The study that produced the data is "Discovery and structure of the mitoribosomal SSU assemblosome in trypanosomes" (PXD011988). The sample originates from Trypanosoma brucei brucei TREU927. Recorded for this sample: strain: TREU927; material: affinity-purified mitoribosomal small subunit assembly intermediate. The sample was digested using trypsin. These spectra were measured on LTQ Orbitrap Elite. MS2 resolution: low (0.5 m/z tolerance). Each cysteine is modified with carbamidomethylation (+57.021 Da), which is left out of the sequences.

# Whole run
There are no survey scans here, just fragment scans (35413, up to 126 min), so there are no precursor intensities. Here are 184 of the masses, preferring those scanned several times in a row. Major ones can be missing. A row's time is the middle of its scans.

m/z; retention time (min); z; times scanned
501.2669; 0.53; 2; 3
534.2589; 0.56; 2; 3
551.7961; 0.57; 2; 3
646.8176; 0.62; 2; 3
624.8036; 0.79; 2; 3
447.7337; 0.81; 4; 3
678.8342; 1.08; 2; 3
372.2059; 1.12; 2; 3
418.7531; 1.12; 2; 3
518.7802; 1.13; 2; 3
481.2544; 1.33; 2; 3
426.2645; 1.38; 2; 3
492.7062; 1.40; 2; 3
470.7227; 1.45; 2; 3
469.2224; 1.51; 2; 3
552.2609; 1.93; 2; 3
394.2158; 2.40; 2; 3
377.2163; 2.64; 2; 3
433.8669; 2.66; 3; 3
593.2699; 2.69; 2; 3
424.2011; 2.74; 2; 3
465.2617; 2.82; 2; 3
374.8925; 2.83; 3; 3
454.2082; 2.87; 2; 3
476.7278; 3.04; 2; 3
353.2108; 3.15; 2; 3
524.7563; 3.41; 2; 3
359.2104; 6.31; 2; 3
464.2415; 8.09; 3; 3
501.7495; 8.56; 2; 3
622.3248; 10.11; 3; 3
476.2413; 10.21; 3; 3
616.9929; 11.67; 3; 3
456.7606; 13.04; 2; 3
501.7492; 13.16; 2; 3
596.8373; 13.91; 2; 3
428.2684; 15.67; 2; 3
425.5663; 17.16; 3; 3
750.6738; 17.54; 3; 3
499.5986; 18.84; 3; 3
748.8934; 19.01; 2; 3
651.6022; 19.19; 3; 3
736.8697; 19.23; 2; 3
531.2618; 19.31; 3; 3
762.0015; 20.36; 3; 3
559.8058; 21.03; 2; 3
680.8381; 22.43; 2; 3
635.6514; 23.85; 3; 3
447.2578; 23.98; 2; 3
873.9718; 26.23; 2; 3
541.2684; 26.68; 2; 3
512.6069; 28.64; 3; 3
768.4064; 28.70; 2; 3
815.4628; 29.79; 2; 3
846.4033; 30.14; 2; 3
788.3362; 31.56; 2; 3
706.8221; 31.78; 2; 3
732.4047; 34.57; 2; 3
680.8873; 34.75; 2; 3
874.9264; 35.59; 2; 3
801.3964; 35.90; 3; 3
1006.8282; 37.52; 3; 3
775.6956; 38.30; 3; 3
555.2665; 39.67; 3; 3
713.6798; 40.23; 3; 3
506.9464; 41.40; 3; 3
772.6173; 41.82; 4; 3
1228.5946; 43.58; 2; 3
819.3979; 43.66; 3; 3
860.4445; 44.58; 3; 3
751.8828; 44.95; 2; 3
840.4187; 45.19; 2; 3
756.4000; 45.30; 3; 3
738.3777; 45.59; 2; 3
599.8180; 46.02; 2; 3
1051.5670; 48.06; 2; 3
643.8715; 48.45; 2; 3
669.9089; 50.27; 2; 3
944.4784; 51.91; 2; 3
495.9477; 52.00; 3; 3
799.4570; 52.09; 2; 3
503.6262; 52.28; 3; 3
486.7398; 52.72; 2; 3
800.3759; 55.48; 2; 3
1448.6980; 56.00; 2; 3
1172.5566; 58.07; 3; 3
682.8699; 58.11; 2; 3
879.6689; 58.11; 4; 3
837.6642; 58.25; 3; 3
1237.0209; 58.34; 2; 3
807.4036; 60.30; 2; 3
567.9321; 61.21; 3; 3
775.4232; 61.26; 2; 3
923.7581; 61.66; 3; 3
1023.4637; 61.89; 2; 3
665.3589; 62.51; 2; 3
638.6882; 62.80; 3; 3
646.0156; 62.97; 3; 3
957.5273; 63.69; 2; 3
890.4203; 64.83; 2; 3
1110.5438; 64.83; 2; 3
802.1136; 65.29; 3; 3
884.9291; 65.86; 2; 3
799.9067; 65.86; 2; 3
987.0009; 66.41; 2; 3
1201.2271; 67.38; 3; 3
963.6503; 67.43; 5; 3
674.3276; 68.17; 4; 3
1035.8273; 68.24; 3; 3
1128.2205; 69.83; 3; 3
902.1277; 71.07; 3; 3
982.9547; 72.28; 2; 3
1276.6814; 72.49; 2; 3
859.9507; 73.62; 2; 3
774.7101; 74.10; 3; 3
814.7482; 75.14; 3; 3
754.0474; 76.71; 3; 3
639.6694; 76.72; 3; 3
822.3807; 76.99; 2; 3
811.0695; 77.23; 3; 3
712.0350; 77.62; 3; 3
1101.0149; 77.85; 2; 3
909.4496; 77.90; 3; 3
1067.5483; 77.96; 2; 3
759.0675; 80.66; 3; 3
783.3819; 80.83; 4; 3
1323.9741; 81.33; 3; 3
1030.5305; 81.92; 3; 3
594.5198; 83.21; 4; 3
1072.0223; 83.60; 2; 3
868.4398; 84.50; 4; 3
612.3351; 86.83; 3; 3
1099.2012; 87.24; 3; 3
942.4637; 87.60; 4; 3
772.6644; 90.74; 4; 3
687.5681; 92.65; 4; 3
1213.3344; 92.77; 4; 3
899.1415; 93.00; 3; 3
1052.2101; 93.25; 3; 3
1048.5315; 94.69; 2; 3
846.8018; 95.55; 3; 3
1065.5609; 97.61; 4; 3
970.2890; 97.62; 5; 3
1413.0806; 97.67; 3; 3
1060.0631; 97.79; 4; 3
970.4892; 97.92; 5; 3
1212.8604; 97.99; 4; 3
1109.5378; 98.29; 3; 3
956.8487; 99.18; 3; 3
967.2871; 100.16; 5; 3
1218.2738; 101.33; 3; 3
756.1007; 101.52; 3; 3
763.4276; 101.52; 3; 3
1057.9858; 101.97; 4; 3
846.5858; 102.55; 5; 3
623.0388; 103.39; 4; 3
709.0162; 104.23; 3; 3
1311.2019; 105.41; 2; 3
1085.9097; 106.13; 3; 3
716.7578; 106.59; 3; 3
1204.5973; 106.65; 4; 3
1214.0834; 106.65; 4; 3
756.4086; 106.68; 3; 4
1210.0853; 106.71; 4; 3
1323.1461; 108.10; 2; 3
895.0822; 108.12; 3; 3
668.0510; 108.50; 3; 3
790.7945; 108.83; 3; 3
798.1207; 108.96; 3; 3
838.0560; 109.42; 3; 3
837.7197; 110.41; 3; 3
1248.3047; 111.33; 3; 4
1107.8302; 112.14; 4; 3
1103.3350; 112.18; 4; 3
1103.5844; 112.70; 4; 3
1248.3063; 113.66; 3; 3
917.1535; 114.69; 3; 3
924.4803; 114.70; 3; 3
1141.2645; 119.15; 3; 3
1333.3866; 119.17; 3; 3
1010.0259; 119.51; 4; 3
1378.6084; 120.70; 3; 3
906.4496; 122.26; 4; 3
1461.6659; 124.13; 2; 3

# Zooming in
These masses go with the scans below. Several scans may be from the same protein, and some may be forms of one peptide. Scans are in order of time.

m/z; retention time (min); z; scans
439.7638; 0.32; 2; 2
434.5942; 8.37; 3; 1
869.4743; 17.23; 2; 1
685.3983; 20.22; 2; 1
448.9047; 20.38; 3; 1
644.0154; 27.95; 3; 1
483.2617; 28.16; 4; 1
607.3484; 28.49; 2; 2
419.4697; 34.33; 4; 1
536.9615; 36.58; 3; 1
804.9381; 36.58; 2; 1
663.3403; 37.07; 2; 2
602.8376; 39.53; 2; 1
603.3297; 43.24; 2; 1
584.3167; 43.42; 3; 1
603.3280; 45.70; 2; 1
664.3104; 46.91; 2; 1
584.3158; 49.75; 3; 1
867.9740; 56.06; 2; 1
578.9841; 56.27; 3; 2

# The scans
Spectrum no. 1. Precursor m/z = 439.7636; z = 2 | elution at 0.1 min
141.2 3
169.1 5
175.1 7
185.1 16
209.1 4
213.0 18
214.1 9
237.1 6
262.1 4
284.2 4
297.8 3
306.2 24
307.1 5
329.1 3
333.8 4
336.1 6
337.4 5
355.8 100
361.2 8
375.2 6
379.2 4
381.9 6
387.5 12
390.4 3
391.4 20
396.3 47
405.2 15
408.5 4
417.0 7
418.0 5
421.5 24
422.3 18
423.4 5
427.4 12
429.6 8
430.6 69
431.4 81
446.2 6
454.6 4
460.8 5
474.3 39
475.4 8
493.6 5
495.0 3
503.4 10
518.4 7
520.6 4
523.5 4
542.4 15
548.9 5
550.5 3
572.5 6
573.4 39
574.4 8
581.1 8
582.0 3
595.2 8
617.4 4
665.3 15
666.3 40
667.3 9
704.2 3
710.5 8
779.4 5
Fragment annotation: 141.2 is a2, 169.1 is b2, 175.1 is y1, 262.1 is y2, 306.2 is b3, 355.8 is y6(2+), 361.2 is y3, 391.4 is y7(2+), 405.2 is b4, 430.6 is parent-18(2+), 474.3 is y4, 475.4 is y4 13C, 518.4 is b5, 573.4 is y5, 574.4 is y5 13C, 617.4 is b6, 710.5 is y6
Candidate sequences:
1. PAHVIVSR - confident, 99%
From: tRNA pseudouridine synthase A, putative (Tb10.70.0780, Q38AZ7)

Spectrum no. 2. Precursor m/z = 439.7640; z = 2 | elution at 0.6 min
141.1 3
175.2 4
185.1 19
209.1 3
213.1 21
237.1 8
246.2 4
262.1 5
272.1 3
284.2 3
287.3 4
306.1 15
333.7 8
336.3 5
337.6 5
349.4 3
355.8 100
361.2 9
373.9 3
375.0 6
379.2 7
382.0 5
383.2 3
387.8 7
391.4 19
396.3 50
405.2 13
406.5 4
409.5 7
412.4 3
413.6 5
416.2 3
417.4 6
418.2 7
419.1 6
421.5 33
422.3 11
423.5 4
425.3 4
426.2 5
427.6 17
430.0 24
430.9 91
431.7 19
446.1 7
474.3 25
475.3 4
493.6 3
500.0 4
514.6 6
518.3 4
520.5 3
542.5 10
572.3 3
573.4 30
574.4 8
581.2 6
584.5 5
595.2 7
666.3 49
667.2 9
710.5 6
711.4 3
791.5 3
Same precursor as scan 1. Shared peaks include that scan's y1, y2, y3, y4, y5, y6, y6(2+) and y7(2+).
Fragment annotation: 141.1 is a2, 175.2 is y1, 262.1 is y2, 306.1 is b3, 355.8 is y6(2+), 361.2 is y3, 391.4 is y7(2+), 405.2 is b4, 430.9 is parent-18(2+), 474.3 is y4, 475.3 is y4 13C, 518.3 is b5, 573.4 is y5, 574.4 is y5 13C, 710.5 is y6, 711.4 is y6 13C
Candidate sequences:
1. PAHVIVSR - confident, 99%
From: tRNA pseudouridine synthase A, putative (Tb10.70.0780, Q38AZ7)

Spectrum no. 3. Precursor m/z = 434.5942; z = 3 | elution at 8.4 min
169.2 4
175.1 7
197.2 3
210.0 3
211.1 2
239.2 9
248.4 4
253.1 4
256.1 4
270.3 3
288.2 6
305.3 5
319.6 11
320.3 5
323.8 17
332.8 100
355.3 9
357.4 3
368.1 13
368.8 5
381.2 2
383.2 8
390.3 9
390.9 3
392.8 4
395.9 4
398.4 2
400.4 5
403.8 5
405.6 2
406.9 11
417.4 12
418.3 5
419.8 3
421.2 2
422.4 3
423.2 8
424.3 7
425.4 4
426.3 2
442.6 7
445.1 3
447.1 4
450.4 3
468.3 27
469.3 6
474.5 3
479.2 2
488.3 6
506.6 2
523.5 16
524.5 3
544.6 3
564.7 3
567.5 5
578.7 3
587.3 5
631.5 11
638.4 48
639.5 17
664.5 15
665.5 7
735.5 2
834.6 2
Fragment annotation: 239.2 is b2-17, 256.1 is b2, 319.6 is b6(2+), 332.8 is y6(2+), 355.3 is y3, 368.1 is b7(2+), 390.3 is y7(2+), 468.3 is y4, 469.3 is y4 13C, 523.5 is b5, 524.5 is b5 13C, 567.5 is y5, 638.4 is b6, 639.5 is b6 13C, 664.5 is y6, 665.5 is y6 13C, 735.5 is b7, 834.6 is b8
Candidate sequences:
1. VRPAVDPVLAHK - confident, 99%
From: tRNA pseudouridine synthase A, putative (Tb10.70.0780, Q38AZ7)

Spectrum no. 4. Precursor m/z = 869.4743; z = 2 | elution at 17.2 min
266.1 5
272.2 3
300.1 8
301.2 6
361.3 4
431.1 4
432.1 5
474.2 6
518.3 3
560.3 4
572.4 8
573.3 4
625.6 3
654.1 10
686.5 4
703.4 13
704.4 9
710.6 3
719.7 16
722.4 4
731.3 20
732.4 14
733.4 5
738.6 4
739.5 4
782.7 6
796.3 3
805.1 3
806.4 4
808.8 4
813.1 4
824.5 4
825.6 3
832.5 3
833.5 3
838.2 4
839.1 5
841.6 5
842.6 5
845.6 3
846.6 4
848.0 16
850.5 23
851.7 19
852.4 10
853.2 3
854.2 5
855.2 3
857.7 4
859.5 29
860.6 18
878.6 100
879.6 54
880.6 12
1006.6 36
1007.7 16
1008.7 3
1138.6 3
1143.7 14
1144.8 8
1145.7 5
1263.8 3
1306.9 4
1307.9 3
Fragment annotation: 272.2 is a2, 300.1 is b2, 361.3 is y3, 431.1 is b3, 474.2 is y4, 572.4 is y10(2+), 654.1 is y11(2+), 703.4 is a5, 719.7 is y12(2+), 731.3 is b5, 859.5 is b6, 860.6 is b6 13C, 878.6 is y8, 879.6 is y8 13C, 1006.6 is y9, 1007.7 is y9 13C, 1143.7 is y10, 1144.8 is y10 13C, 1263.8 is b10, 1306.9 is y11, 1307.9 is y11 13C
Candidate sequences:
1. LWMYHKPAHVIVSR via the M+1 peak - confident, 99%
From: tRNA pseudouridine synthase A, putative (Tb10.70.0780, Q38AZ7)

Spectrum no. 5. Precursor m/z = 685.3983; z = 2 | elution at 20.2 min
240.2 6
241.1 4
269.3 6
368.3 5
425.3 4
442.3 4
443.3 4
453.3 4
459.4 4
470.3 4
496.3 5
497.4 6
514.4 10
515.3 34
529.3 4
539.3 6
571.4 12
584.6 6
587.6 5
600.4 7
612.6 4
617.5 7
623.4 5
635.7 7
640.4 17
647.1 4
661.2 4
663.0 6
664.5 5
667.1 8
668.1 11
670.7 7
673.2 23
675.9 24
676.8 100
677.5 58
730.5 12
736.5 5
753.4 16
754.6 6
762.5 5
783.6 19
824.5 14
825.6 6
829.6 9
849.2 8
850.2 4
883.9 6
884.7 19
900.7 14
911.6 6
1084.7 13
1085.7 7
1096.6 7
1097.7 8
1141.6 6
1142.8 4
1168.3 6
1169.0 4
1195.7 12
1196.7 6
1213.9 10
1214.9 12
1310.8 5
Fragment annotation: 269.3 is b2-17, 453.3 is b4-17, 459.4 is y4, 470.3 is b4, 529.3 is y5-17, 600.4 is y6-17, 617.5 is y6, 623.4 is b6-17, 640.4 is b6, 676.8 is parent-18(2+), 730.5 is y7, 736.5 is b7-17, 753.4 is b7, 754.6 is b7 13C, 824.5 is b8, 825.6 is b8 13C, 829.6 is y8, 900.7 is y9, 911.6 is b9, 1084.7 is y11, 1085.7 is y11 13C, 1096.6 is b11, 1195.7 is b12, 1213.9 is y12
Candidate sequences:
1. REALAVIASGQVR - confident, 99%
From: tRNA pseudouridine synthase A, putative (Tb10.70.0780, Q38AZ7)

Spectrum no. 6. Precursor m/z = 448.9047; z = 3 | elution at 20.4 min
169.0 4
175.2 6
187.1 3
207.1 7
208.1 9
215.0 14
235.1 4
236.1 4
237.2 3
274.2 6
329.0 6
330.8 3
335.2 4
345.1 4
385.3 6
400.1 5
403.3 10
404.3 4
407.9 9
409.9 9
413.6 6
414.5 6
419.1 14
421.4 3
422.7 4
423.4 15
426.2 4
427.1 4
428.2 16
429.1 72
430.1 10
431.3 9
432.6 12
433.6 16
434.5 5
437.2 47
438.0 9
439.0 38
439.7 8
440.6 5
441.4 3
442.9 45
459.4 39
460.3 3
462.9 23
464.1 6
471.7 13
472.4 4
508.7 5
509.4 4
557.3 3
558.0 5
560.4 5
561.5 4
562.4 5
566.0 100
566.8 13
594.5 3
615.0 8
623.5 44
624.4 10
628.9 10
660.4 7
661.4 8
Fragment annotation: 175.2 is y1, 187.1 is a2, 215.0 is b2, 345.1 is y5(2+), 409.9 is y6(2+), 419.1 is y3, 428.2 is b4, 442.9 is parent-18(3+), 459.4 is y7(2+), 566.0 is y9(2+), 623.5 is y10(2+)
Candidate sequences:
1. VDNVVERNPFR - confident, 99%
From: tRNA pseudouridine synthase A, putative (Tb10.70.0780, Q38AZ7)

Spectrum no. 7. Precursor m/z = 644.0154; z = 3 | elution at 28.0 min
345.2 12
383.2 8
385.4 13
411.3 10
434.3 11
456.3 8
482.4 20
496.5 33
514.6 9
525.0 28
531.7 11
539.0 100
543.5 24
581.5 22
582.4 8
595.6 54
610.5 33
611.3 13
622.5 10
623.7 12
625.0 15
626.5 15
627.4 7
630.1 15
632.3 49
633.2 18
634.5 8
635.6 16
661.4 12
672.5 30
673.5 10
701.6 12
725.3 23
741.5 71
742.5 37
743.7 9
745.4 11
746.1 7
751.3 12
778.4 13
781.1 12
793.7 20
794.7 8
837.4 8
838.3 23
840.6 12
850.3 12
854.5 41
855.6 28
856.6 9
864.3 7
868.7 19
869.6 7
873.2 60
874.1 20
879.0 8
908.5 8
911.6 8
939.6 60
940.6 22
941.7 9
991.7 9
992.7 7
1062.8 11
Fragment annotation: 345.2 is y3, 385.4 is b7(2+), 482.4 is y4, 496.5 is y8(2+), 539.0 is b10(2+), 581.5 is y10(2+), 595.6 is b11(2+), 610.5 is y5, 611.3 is y5 13C, 630.1 is y11(2+), 672.5 is b6, 673.5 is b6 13C, 725.3 is b13(2+), 741.5 is y6, 742.5 is y6 13C, 793.7 is b14(2+), 838.3 is y15(2+), 850.3 is b15(2+), 854.5 is y7, 855.6 is y7 13C, 911.6 is a9, 939.6 is b9, 940.6 is b9 13C, 991.7 is y8, 992.7 is y8 13C, 1062.8 is y9
Candidate sequences:
1. VRGEVMPVAHLMQHLGR - confident, 99%
From: tRNA pseudouridine synthase A, putative (Tb10.70.0780, Q38AZ7)

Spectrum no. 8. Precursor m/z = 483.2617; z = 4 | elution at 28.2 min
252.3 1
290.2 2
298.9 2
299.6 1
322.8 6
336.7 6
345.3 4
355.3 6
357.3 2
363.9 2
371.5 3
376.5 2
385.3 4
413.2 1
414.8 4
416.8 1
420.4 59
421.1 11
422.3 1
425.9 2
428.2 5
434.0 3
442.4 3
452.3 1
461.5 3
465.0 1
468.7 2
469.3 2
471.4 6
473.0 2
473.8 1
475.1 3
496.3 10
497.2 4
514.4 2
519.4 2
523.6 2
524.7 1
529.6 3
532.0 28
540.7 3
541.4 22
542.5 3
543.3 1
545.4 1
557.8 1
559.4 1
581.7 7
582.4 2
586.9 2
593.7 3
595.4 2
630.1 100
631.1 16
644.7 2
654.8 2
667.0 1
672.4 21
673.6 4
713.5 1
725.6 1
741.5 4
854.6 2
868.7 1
The same neutral mass as scan 7, in a different charge state and at about the same time. The peaks in common include that scan's b6, b7(2+), b11(2+), y3, y6, y8(2+), y10(2+) and y11(2+).
Fragment annotation: 336.7 is b6(2+), 345.3 is y3, 385.3 is b7(2+), 420.4 is y11(3+), 442.4 is b4, 496.3 is y8(2+), 532.0 is y9(2+), 541.4 is b5, 542.5 is b5 13C, 581.7 is y10(2+), 595.4 is b11(2+), 630.1 is y11(2+), 672.4 is b6, 741.5 is y6
Candidate sequences:
1. VRGEVMPVAHLMQHLGR - confident, 99%
From: tRNA pseudouridine synthase A, putative (Tb10.70.0780, Q38AZ7)

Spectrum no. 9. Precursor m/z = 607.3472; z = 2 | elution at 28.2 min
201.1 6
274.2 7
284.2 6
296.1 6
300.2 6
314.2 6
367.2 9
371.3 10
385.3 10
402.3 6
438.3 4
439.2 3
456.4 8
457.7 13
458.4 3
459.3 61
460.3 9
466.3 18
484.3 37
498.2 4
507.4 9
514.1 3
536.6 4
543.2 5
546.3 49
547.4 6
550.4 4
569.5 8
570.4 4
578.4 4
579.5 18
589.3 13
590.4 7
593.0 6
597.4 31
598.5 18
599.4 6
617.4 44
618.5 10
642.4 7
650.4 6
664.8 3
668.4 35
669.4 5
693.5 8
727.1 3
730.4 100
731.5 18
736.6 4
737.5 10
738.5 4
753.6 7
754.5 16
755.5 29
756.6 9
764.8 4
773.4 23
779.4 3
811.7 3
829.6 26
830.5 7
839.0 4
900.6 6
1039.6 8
Compared with scan 5, the neutral mass is about 156.10 Da lighter. Shared peaks include scan 5's y4, y6, y7, y8 and y9. Shifted by that mass: that scan's b4 to 314.2 (b3 here), b6 to 484.3 (b5 here), b7 to 597.4 (b6 here), b8 to 668.4 (b7 here), b9 to 755.5 (b8 here).
Fragment annotation: 201.1 is b2, 274.2 is y2, 296.1 is b3-18, 314.2 is b3, 367.2 is b4-18, 385.3 is b4, 402.3 is y3, 459.3 is y4, 460.3 is y4 13C, 466.3 is b5-18, 484.3 is b5, 507.4 is y10(2+), 546.3 is y5, 547.4 is y5 13C, 579.5 is b6-18, 597.4 is b6, 617.4 is y6, 618.5 is y6 13C, 650.4 is b7-18, 668.4 is b7, 669.4 is b7 13C, 730.4 is y7, 731.5 is y7 13C, 737.5 is b8-18, 738.5 is b8-18 13C, 755.5 is b8, 756.6 is b8 13C, 829.6 is y8, 830.5 is y8 13C, 900.6 is y9, 1039.6 is b11
Candidate sequences:
1. EALAVIASGQVR - confident, 99%
From: tRNA pseudouridine synthase A, putative (Tb10.70.0780, Q38AZ7)

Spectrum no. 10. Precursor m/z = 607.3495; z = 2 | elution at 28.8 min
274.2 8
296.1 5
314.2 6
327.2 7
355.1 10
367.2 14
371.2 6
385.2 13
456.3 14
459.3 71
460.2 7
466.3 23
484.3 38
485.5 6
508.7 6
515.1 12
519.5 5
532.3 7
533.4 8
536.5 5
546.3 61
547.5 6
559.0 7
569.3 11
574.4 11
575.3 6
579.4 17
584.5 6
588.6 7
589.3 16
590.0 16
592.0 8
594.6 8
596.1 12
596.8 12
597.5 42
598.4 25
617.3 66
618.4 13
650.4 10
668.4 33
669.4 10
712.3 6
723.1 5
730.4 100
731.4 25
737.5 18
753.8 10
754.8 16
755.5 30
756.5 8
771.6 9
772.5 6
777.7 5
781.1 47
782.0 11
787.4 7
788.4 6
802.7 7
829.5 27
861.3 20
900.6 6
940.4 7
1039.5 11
Same precursor as scan 9. Shared peaks include scan 9's b11, y2, y4, y5, y6, y7, y8 and y9.
Fragment annotation: 274.2 is y2, 296.1 is b3-18, 314.2 is b3, 367.2 is b4-18, 385.2 is b4, 456.3 is a5, 459.3 is y4, 460.2 is y4 13C, 466.3 is b5-18, 484.3 is b5, 546.3 is y5, 547.5 is y5 13C, 579.4 is b6-18, 597.5 is b6, 617.3 is y6, 618.4 is y6 13C, 650.4 is b7-18, 668.4 is b7, 669.4 is b7 13C, 730.4 is y7, 731.4 is y7 13C, 737.5 is b8-18, 755.5 is b8, 756.5 is b8 13C, 829.5 is y8, 900.6 is y9, 940.4 is b10, 1039.5 is b11
Candidate sequences:
1. EALAVIASGQVR - confident, 99%
From: tRNA pseudouridine synthase A, putative (Tb10.70.0780, Q38AZ7)

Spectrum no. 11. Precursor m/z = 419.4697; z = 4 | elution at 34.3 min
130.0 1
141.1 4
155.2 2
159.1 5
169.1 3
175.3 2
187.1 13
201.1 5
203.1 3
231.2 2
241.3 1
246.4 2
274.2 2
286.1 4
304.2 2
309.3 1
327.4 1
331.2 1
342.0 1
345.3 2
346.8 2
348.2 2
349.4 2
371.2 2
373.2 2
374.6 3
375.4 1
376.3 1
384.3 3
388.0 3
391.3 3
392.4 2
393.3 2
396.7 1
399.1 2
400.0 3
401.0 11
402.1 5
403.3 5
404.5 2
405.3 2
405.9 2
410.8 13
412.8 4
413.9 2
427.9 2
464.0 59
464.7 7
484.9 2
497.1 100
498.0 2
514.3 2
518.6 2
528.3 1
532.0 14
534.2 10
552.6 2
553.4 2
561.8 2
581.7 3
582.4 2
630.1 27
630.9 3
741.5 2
Compared with scan 8, this peptide measures about 255.17 Da lighter. Recurring here: that scan's y6, y9(2+) and y11(2+). Shifted by that mass: scan 8's b4 to 187.1 (b2 here), b5 to 286.1 (b3 here).
Fragment annotation: 159.1 is a2, 169.1 is b2-18, 187.1 is b2, 286.1 is b3, 464.0 is y12(3+), 497.1 is y13(3+), 532.0 is y9(2+), 534.2 is y14-18(3+), 630.1 is y11(2+), 741.5 is y6
Candidate sequences:
1. GEVMPVAHLMQHLGR - confident, 98%
From: tRNA pseudouridine synthase A, putative (Tb10.70.0780, Q38AZ7)

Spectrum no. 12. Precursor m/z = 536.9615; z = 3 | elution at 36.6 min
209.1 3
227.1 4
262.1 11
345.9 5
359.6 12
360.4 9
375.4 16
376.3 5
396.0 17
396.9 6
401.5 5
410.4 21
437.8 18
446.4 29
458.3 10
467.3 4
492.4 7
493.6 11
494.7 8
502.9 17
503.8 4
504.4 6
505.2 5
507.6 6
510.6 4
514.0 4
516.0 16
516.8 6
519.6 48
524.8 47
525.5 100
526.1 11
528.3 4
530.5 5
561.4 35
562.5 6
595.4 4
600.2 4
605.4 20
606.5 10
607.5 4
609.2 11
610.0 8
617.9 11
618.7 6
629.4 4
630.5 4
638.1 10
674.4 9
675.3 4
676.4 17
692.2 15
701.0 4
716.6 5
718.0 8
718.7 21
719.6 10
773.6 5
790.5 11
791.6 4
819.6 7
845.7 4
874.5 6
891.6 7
Fragment annotation: 209.1 is b2, 262.1 is y2, 375.4 is y3, 376.3 is y3 13C, 396.0 is y7(2+), 410.4 is b8(2+), 446.4 is y8(2+), 458.3 is b9-18(2+), 467.3 is b9(2+), 492.4 is b5, 502.9 is y9(2+), 504.4 is y4, 516.0 is b10-18(2+), 524.8 is b10(2+), 561.4 is y5, 562.5 is y5 13C, 605.4 is b6, 606.5 is b6 13C, 617.9 is b12(2+), 674.4 is b13(2+), 676.4 is y6, 701.0 is y13(2+), 718.0 is b14(2+), 718.7 is b7, 719.6 is b7 13C, 790.5 is y7, 791.6 is y7 13C, 819.6 is b8, 891.6 is y8
Candidate sequences:
1. AHGLLLLTNDGELSR - confident, 99%
From: tRNA pseudouridine synthase A, putative (Tb10.70.0780, Q38AZ7)

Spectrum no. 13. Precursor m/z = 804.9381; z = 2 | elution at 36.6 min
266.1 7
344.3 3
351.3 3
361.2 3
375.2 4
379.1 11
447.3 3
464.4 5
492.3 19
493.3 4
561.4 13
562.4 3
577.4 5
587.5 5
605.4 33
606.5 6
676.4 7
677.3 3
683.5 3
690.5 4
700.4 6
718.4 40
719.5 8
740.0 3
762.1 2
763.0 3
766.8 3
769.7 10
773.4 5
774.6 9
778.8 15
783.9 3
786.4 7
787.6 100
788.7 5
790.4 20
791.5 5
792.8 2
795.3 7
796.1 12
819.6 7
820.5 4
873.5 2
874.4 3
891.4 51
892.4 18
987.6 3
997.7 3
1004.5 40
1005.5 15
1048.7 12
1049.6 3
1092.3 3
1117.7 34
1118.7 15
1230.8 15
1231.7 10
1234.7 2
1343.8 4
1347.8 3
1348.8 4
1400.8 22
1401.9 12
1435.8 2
Same neutral mass as scan 12, in a different charge state and at about the same time. The peaks in common include that scan's b6, b7, b8, y3, y5, y6, y7 and y8.
Fragment annotation: 266.1 is b3, 351.3 is a4, 361.2 is b4-18, 375.2 is y3, 379.1 is b4, 464.4 is a5, 492.3 is b5, 493.3 is b5 13C, 561.4 is y5, 562.4 is y5 13C, 577.4 is a6, 587.5 is b6-18, 605.4 is b6, 606.5 is b6 13C, 676.4 is y6, 677.3 is y6 13C, 690.5 is a7, 700.4 is b7-18, 718.4 is b7, 719.5 is b7 13C, 769.7 is y14(2+), 773.4 is y7-17, 790.4 is y7, 796.1 is parent-18(2+), 819.6 is b8, 820.5 is b8 13C, 873.5 is y8-18, 874.4 is y8-17, 891.4 is y8, 892.4 is y8 13C, 987.6 is y9-17, 1004.5 is y9, 1005.5 is y9 13C, 1048.7 is b10, 1049.6 is b10 13C, 1117.7 is y10, 1118.7 is y10 13C, 1230.8 is y11, 1231.7 is y11 13C, 1234.7 is b12, 1343.8 is y12, 1347.8 is b13, 1400.8 is y13, 1401.9 is y13 13C
Candidate sequences:
1. AHGLLLLTNDGELSR - confident, 99%
From: tRNA pseudouridine synthase A, putative (Tb10.70.0780, Q38AZ7)

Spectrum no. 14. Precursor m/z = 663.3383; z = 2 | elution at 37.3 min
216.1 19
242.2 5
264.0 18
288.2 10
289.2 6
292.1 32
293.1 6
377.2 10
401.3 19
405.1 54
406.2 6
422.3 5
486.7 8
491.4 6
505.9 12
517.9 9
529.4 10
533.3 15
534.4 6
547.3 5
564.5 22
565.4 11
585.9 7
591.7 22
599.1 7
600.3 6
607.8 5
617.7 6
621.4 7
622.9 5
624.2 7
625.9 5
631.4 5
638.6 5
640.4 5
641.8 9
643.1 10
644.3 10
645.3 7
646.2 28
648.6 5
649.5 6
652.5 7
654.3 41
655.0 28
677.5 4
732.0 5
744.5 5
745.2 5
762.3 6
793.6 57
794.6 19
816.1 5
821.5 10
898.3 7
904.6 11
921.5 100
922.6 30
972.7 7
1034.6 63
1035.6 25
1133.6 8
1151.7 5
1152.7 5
Fragment annotation: 264.0 is a2, 288.2 is y2, 292.1 is b2, 377.2 is a3, 401.3 is y3, 405.1 is b3, 406.2 is b3 13C, 517.9 is y8(2+), 533.3 is b4, 534.4 is b4 13C, 547.3 is y4-17, 564.5 is y4, 565.4 is y4 13C, 644.3 is b5-17, 654.3 is parent-18(2+), 744.5 is b6-18, 745.2 is b6-17, 762.3 is b6, 793.6 is y6, 794.6 is y6 13C, 904.6 is y7-17, 921.5 is y7, 922.6 is y7 13C, 1034.6 is y8, 1035.6 is y8 13C, 1133.6 is b9-18
Candidate sequences:
1. CMIQQTYLLR - confident, 99%
From: tRNA pseudouridine synthase A, putative (Tb10.70.0780, Q38AZ7)

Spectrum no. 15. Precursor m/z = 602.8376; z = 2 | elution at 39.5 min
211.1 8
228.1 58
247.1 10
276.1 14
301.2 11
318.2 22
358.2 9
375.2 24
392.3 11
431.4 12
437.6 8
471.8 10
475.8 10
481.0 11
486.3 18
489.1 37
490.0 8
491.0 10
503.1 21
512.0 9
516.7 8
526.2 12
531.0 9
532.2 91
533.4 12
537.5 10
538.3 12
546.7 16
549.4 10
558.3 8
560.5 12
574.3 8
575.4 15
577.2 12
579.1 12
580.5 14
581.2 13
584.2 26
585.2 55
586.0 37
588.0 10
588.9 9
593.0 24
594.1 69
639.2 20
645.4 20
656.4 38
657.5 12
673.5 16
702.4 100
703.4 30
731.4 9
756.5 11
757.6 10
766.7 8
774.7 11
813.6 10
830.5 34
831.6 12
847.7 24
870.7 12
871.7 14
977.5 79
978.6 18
Fragment annotation: 211.1 is b2-17, 228.1 is b2, 301.2 is y3-17, 318.2 is y3, 358.2 is b3-17, 375.2 is b3, 431.4 is y4, 486.3 is b4-17, 489.1 is y9(2+), 532.2 is y5, 533.4 is y5 13C, 594.1 is parent-18(2+), 645.4 is y6, 702.4 is y7, 703.4 is y7 13C, 830.5 is y8, 831.6 is y8 13C, 977.5 is y9, 978.6 is y9 13C
Candidate sequences:
1. LNFQGITINGK - confident, 99%
From: tRNA pseudouridine synthase A, putative (Tb10.70.0780, Q38AZ7)

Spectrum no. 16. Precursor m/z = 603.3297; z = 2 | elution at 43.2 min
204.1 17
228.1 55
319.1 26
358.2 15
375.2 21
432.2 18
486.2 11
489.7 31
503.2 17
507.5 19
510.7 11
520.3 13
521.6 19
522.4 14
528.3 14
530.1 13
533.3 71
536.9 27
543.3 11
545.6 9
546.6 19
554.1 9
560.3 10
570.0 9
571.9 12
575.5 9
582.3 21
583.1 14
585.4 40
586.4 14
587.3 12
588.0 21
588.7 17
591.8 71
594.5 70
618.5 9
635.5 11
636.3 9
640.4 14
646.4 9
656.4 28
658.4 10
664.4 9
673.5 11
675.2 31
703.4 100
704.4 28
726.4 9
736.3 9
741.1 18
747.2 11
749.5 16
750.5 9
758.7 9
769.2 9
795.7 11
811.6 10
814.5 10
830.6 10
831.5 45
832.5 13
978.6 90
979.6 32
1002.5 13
Fragment annotation: 204.1 is y2, 228.1 is b2, 319.1 is y3, 358.2 is b3-17, 375.2 is b3, 432.2 is y4, 486.2 is b4-17, 489.7 is y9(2+), 503.2 is b4, 533.3 is y5, 560.3 is b5, 594.5 is parent-18(2+), 646.4 is y6, 673.5 is b6, 703.4 is y7, 704.4 is y7 13C, 831.5 is y8, 832.5 is y8 13C, 978.6 is y9, 979.6 is y9 13C, 1002.5 is b9
Candidate sequences:
1. LNFQGITIN(+0.98)GK - confident, 99%
From: tRNA pseudouridine synthase A, putative (Tb10.70.0780, Q38AZ7)

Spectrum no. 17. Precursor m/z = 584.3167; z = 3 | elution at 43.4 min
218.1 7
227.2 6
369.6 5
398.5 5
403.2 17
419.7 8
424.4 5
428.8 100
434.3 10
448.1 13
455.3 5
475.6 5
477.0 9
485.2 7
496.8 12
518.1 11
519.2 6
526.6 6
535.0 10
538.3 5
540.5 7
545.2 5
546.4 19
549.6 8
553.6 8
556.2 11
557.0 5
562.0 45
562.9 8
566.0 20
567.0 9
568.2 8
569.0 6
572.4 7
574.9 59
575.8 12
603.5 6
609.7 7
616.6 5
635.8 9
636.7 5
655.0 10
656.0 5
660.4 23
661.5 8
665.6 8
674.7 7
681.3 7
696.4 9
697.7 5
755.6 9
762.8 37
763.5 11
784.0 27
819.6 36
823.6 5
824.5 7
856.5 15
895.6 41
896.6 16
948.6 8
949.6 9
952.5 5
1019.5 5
Fragment annotation: 227.2 is b2, 403.2 is y3, 428.8 is y8(2+), 496.8 is b9(2+), 535.0 is y10(2+), 546.4 is b5 or b10(2+), 566.0 is b11-18(2+), 574.9 is b11(2+), 660.4 is y6, 661.5 is y6 13C, 762.8 is y14(2+), 819.6 is y15(2+), 856.5 is y8, 895.6 is b8, 896.6 is b8 13C
Candidate sequences:
1. ILGM(+15.99)DHLVPVGSLPMR - confident, 99%
From: tRNA pseudouridine synthase A, putative (Tb10.70.0780, Q38AZ7)

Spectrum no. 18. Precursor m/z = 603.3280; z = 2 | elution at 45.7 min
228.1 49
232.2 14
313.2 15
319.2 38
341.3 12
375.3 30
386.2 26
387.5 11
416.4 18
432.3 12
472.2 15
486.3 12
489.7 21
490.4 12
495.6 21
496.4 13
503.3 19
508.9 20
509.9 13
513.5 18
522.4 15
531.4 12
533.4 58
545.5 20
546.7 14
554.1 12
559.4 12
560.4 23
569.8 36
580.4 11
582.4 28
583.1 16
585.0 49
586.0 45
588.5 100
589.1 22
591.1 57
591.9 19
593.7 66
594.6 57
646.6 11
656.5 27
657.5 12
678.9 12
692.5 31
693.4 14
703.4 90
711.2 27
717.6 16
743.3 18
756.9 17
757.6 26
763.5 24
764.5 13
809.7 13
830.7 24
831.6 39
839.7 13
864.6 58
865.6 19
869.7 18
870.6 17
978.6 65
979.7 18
The same precursor as scan 16, but 2 min later. The peaks in common include scan 16's b4, b5, y3, y4, y5, y7, y8 and y9.
Fragment annotation: 228.1 is b2, 319.2 is y3, 375.3 is b3, 416.4 is y8(2+), 432.3 is y4, 486.3 is b4-17, 503.3 is b4, 533.4 is y5, 560.4 is b5, 703.4 is y7, 831.6 is y8, 978.6 is y9, 979.7 is y9 13C
Candidate sequences:
1. LNFQGITIN(+0.98)GK - fairly confident, 95%
From: tRNA pseudouridine synthase A, putative (Tb10.70.0780, Q38AZ7)

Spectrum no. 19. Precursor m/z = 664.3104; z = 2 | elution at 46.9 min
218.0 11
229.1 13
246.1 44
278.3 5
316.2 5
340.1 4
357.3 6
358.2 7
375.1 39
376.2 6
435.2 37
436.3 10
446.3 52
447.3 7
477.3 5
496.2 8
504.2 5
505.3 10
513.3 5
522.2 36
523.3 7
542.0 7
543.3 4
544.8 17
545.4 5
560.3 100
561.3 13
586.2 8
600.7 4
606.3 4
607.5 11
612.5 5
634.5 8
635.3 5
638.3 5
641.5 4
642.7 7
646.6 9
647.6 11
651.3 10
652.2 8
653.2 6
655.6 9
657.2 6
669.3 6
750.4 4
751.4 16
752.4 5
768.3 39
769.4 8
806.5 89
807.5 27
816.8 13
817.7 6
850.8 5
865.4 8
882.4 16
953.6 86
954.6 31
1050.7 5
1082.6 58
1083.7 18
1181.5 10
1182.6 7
Fragment annotation: 218.0 is a2, 229.1 is b2-17, 246.1 is b2, 278.3 is y2, 358.2 is b3-17, 375.1 is b3, 376.2 is b3 13C, 446.3 is y4, 447.3 is y4 13C, 477.3 is y8(2+), 504.2 is b4-18, 505.3 is b4-17, 522.2 is b4, 523.3 is b4 13C, 542.0 is y9(2+), 543.3 is y5-17, 560.3 is y5, 561.3 is y5 13C, 607.5 is y10(2+), 651.3 is b5-18, 655.6 is parent-18(2+), 669.3 is b5, 750.4 is b6-18, 751.4 is b6-17, 752.4 is b6-17 13C, 768.3 is b6, 769.4 is b6 13C, 806.5 is y7, 807.5 is y7 13C, 865.4 is b7-17, 882.4 is b7, 953.6 is y8, 954.6 is y8 13C, 1082.6 is y9, 1083.7 is y9 13C, 1181.5 is b10, 1182.6 is b10 13C
Candidate sequences:
1. NMEFFVNPAMK - confident, 99%
From: tRNA pseudouridine synthase A, putative (Tb10.70.0780, Q38AZ7)

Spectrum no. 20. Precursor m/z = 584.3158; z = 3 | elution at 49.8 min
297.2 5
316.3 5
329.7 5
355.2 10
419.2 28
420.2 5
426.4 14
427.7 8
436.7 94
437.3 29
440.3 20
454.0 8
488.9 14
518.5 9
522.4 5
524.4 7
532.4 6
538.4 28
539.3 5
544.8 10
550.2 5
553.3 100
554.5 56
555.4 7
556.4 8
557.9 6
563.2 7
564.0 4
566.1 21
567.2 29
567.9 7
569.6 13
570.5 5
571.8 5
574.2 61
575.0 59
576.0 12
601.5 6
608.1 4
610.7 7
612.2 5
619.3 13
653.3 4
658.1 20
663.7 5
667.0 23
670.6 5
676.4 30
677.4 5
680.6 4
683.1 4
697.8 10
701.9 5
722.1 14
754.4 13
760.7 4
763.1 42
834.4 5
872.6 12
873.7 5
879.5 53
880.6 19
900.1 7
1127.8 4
Fragment annotation: 419.2 is y3, 420.2 is y3 13C, 436.7 is y8(2+), 440.3 is b8(2+), 488.9 is b9(2+), 532.4 is y4, 538.4 is b10(2+), 567.2 is b11(2+), 619.3 is y5, 658.1 is b13-18(2+), 667.0 is b13(2+), 676.4 is y6, 677.4 is y6 13C, 763.1 is y14(2+), 872.6 is y8, 873.7 is y8 13C, 879.5 is b8, 880.6 is b8 13C
Candidate sequences:
1. ILGMDHLVPVGSLPM(+15.99)R - confident, 99%
From: tRNA pseudouridine synthase A, putative (Tb10.70.0780, Q38AZ7)

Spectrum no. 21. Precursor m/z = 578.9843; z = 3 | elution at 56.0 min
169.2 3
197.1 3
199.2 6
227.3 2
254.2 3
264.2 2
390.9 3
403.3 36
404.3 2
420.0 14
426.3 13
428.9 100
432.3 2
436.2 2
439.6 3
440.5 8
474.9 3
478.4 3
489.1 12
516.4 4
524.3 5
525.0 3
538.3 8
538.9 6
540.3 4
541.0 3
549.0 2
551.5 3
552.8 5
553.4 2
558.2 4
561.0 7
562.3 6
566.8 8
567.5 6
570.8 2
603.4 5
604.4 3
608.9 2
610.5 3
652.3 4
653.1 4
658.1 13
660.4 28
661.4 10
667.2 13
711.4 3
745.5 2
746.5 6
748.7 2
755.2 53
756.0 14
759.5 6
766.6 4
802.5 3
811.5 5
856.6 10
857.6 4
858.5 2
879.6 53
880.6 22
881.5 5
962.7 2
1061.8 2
Against scan 20, the neutral mass is about 15.99 Da lighter. Recurring here: that scan's b8, b8(2+), b9(2+), b10(2+), b11(2+) and b13(2+). Shifted by that mass, divided by the ion's charge: that scan's y3 to 403.3, y4 to 516.4, y6 to 660.4, y8 to 856.6, y8(2+) to 428.9.
Fragment annotation: 199.2 is a2, 227.3 is b2, 390.9 is b7(2+), 403.3 is y3, 404.3 is y3 13C, 420.0 is y8-18(2+), 428.9 is y8(2+), 440.5 is b8(2+), 478.4 is y9(2+), 489.1 is b9(2+), 516.4 is y4, 538.3 is b10(2+), 566.8 is b11(2+), 610.5 is b12(2+), 658.1 is b13-18(2+), 660.4 is y6, 661.4 is y6 13C, 667.2 is b13(2+), 755.2 is y14(2+), 759.5 is y7, 811.5 is y15(2+), 856.6 is y8, 857.6 is y8 13C, 879.6 is b8, 880.6 is b8 13C
Candidate sequences:
1. ILGMDHLVPVGSLPMR - confident, 99%
From: tRNA pseudouridine synthase A, putative (Tb10.70.0780, Q38AZ7)

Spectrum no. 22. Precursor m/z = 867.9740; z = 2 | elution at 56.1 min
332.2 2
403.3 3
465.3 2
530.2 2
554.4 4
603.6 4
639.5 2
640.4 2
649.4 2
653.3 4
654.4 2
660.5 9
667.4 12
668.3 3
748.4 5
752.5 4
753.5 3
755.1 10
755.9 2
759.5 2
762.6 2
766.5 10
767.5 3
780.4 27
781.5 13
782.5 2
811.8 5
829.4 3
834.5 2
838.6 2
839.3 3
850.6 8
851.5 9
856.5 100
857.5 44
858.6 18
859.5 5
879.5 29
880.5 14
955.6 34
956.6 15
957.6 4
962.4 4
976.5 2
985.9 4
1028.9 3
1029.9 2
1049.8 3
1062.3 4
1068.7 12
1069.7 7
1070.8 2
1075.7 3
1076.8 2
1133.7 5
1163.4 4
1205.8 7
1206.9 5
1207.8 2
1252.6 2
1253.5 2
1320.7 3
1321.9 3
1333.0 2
Same neutral mass as scan 21, in a different charge state and at about the same time. The peaks in common include that scan's b8, y3, y6, y7, y8 and y14(2+).
Fragment annotation: 403.3 is y3, 639.5 is a6, 649.4 is b6-18, 660.5 is y6, 667.4 is b6, 668.3 is b6 13C, 752.5 is a7, 755.1 is y14(2+), 759.5 is y7, 762.6 is b7-18, 780.4 is b7, 781.5 is b7 13C, 838.6 is y8-18, 851.5 is a8, 856.5 is y8, 857.5 is y8 13C, 879.5 is b8, 880.5 is b8 13C, 955.6 is y9, 956.6 is y9 13C, 976.5 is b9, 1068.7 is y10, 1069.7 is y10 13C, 1075.7 is b10, 1076.8 is b10 13C, 1205.8 is y11, 1206.9 is y11 13C, 1320.7 is y12, 1321.9 is y12 13C
Candidate sequences:
1. ILGMDHLVPVGSLPMR - confident, 99%
From: tRNA pseudouridine synthase A, putative (Tb10.70.0780, Q38AZ7)

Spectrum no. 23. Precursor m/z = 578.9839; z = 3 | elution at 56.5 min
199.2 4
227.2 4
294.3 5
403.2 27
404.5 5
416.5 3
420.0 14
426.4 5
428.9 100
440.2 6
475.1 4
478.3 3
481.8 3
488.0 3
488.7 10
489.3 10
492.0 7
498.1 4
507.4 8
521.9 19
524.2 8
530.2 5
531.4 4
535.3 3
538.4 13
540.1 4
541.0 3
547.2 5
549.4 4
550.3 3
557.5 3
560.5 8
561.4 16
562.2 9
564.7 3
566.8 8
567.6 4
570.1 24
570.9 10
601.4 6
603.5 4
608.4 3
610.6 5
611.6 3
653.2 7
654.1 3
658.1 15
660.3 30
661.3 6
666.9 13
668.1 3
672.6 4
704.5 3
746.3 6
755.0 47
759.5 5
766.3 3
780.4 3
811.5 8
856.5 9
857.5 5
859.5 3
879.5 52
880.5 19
Same precursor as scan 21. The peaks in common include that scan's y3, y6, y7, y8, y8(2+), y9(2+), y14(2+) and y15(2+).
Fragment annotation: 199.2 is a2, 227.2 is b2, 403.2 is y3, 420.0 is y8-18(2+), 428.9 is y8(2+), 478.3 is y9(2+), 488.7 is b9(2+), 530.2 is b5, 538.4 is b10(2+), 566.8 is b11(2+), 658.1 is b13-18(2+), 660.3 is y6, 661.3 is y6 13C, 666.9 is b13(2+), 755.0 is y14(2+), 759.5 is y7, 780.4 is b7, 811.5 is y15(2+), 856.5 is y8, 857.5 is y8 13C, 879.5 is b8, 880.5 is b8 13C
Candidate sequences:
1. ILGMDHLVPVGSLPMR - confident, 99%
From: tRNA pseudouridine synthase A, putative (Tb10.70.0780, Q38AZ7)

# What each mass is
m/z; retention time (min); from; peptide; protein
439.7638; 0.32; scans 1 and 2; PAHVIVSR; tRNA pseudouridine synthase A, putative (Q38AZ7)
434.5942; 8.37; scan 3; VRPAVDPVLAHK; tRNA pseudouridine synthase A, putative (Q38AZ7)
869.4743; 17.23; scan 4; LWMYHKPAHVIVSR via the M+1 peak; tRNA pseudouridine synthase A, putative (Q38AZ7)
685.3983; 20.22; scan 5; REALAVIASGQVR; tRNA pseudouridine synthase A, putative (Q38AZ7)
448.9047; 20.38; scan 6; VDNVVERNPFR; tRNA pseudouridine synthase A, putative (Q38AZ7)
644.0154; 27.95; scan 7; VRGEVMPVAHLMQHLGR; tRNA pseudouridine synthase A, putative (Q38AZ7)
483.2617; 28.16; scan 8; VRGEVMPVAHLMQHLGR; tRNA pseudouridine synthase A, putative (Q38AZ7)
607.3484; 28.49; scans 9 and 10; EALAVIASGQVR; tRNA pseudouridine synthase A, putative (Q38AZ7)
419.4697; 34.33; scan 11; GEVMPVAHLMQHLGR; tRNA pseudouridine synthase A, putative (Q38AZ7)
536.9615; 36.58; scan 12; AHGLLLLTNDGELSR; tRNA pseudouridine synthase A, putative (Q38AZ7)
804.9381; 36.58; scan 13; AHGLLLLTNDGELSR; tRNA pseudouridine synthase A, putative (Q38AZ7)
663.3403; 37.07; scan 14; CMIQQTYLLR; tRNA pseudouridine synthase A, putative (Q38AZ7)
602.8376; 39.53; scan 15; LNFQGITINGK; tRNA pseudouridine synthase A, putative (Q38AZ7)
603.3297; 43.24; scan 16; LNFQGITIN(+0.98)GK; tRNA pseudouridine synthase A, putative (Q38AZ7)
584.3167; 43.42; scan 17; ILGM(+15.99)DHLVPVGSLPMR; tRNA pseudouridine synthase A, putative (Q38AZ7)
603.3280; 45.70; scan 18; LNFQGITIN(+0.98)GK; tRNA pseudouridine synthase A, putative (Q38AZ7)
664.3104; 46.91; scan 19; NMEFFVNPAMK; tRNA pseudouridine synthase A, putative (Q38AZ7)
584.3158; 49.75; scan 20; ILGMDHLVPVGSLPM(+15.99)R; tRNA pseudouridine synthase A, putative (Q38AZ7)
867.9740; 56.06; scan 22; ILGMDHLVPVGSLPMR; tRNA pseudouridine synthase A, putative (Q38AZ7)
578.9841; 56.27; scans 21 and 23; ILGMDHLVPVGSLPMR; tRNA pseudouridine synthase A, putative (Q38AZ7)

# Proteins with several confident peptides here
- Scans 1, 2, 3, 4, 5, 6, 7, 8, 9, 10, 11, 12, 13, 14, 15, 16, 17, 18, 19, 20, 21, 22 and 23: 13 peptides of tRNA pseudouridine synthase A, putative (Tb10.70.0780, Q38AZ7). These scans cover residues 359-382, 406-419, 434-464, 471-503, 507-517 and 526-542 of its 688 residues.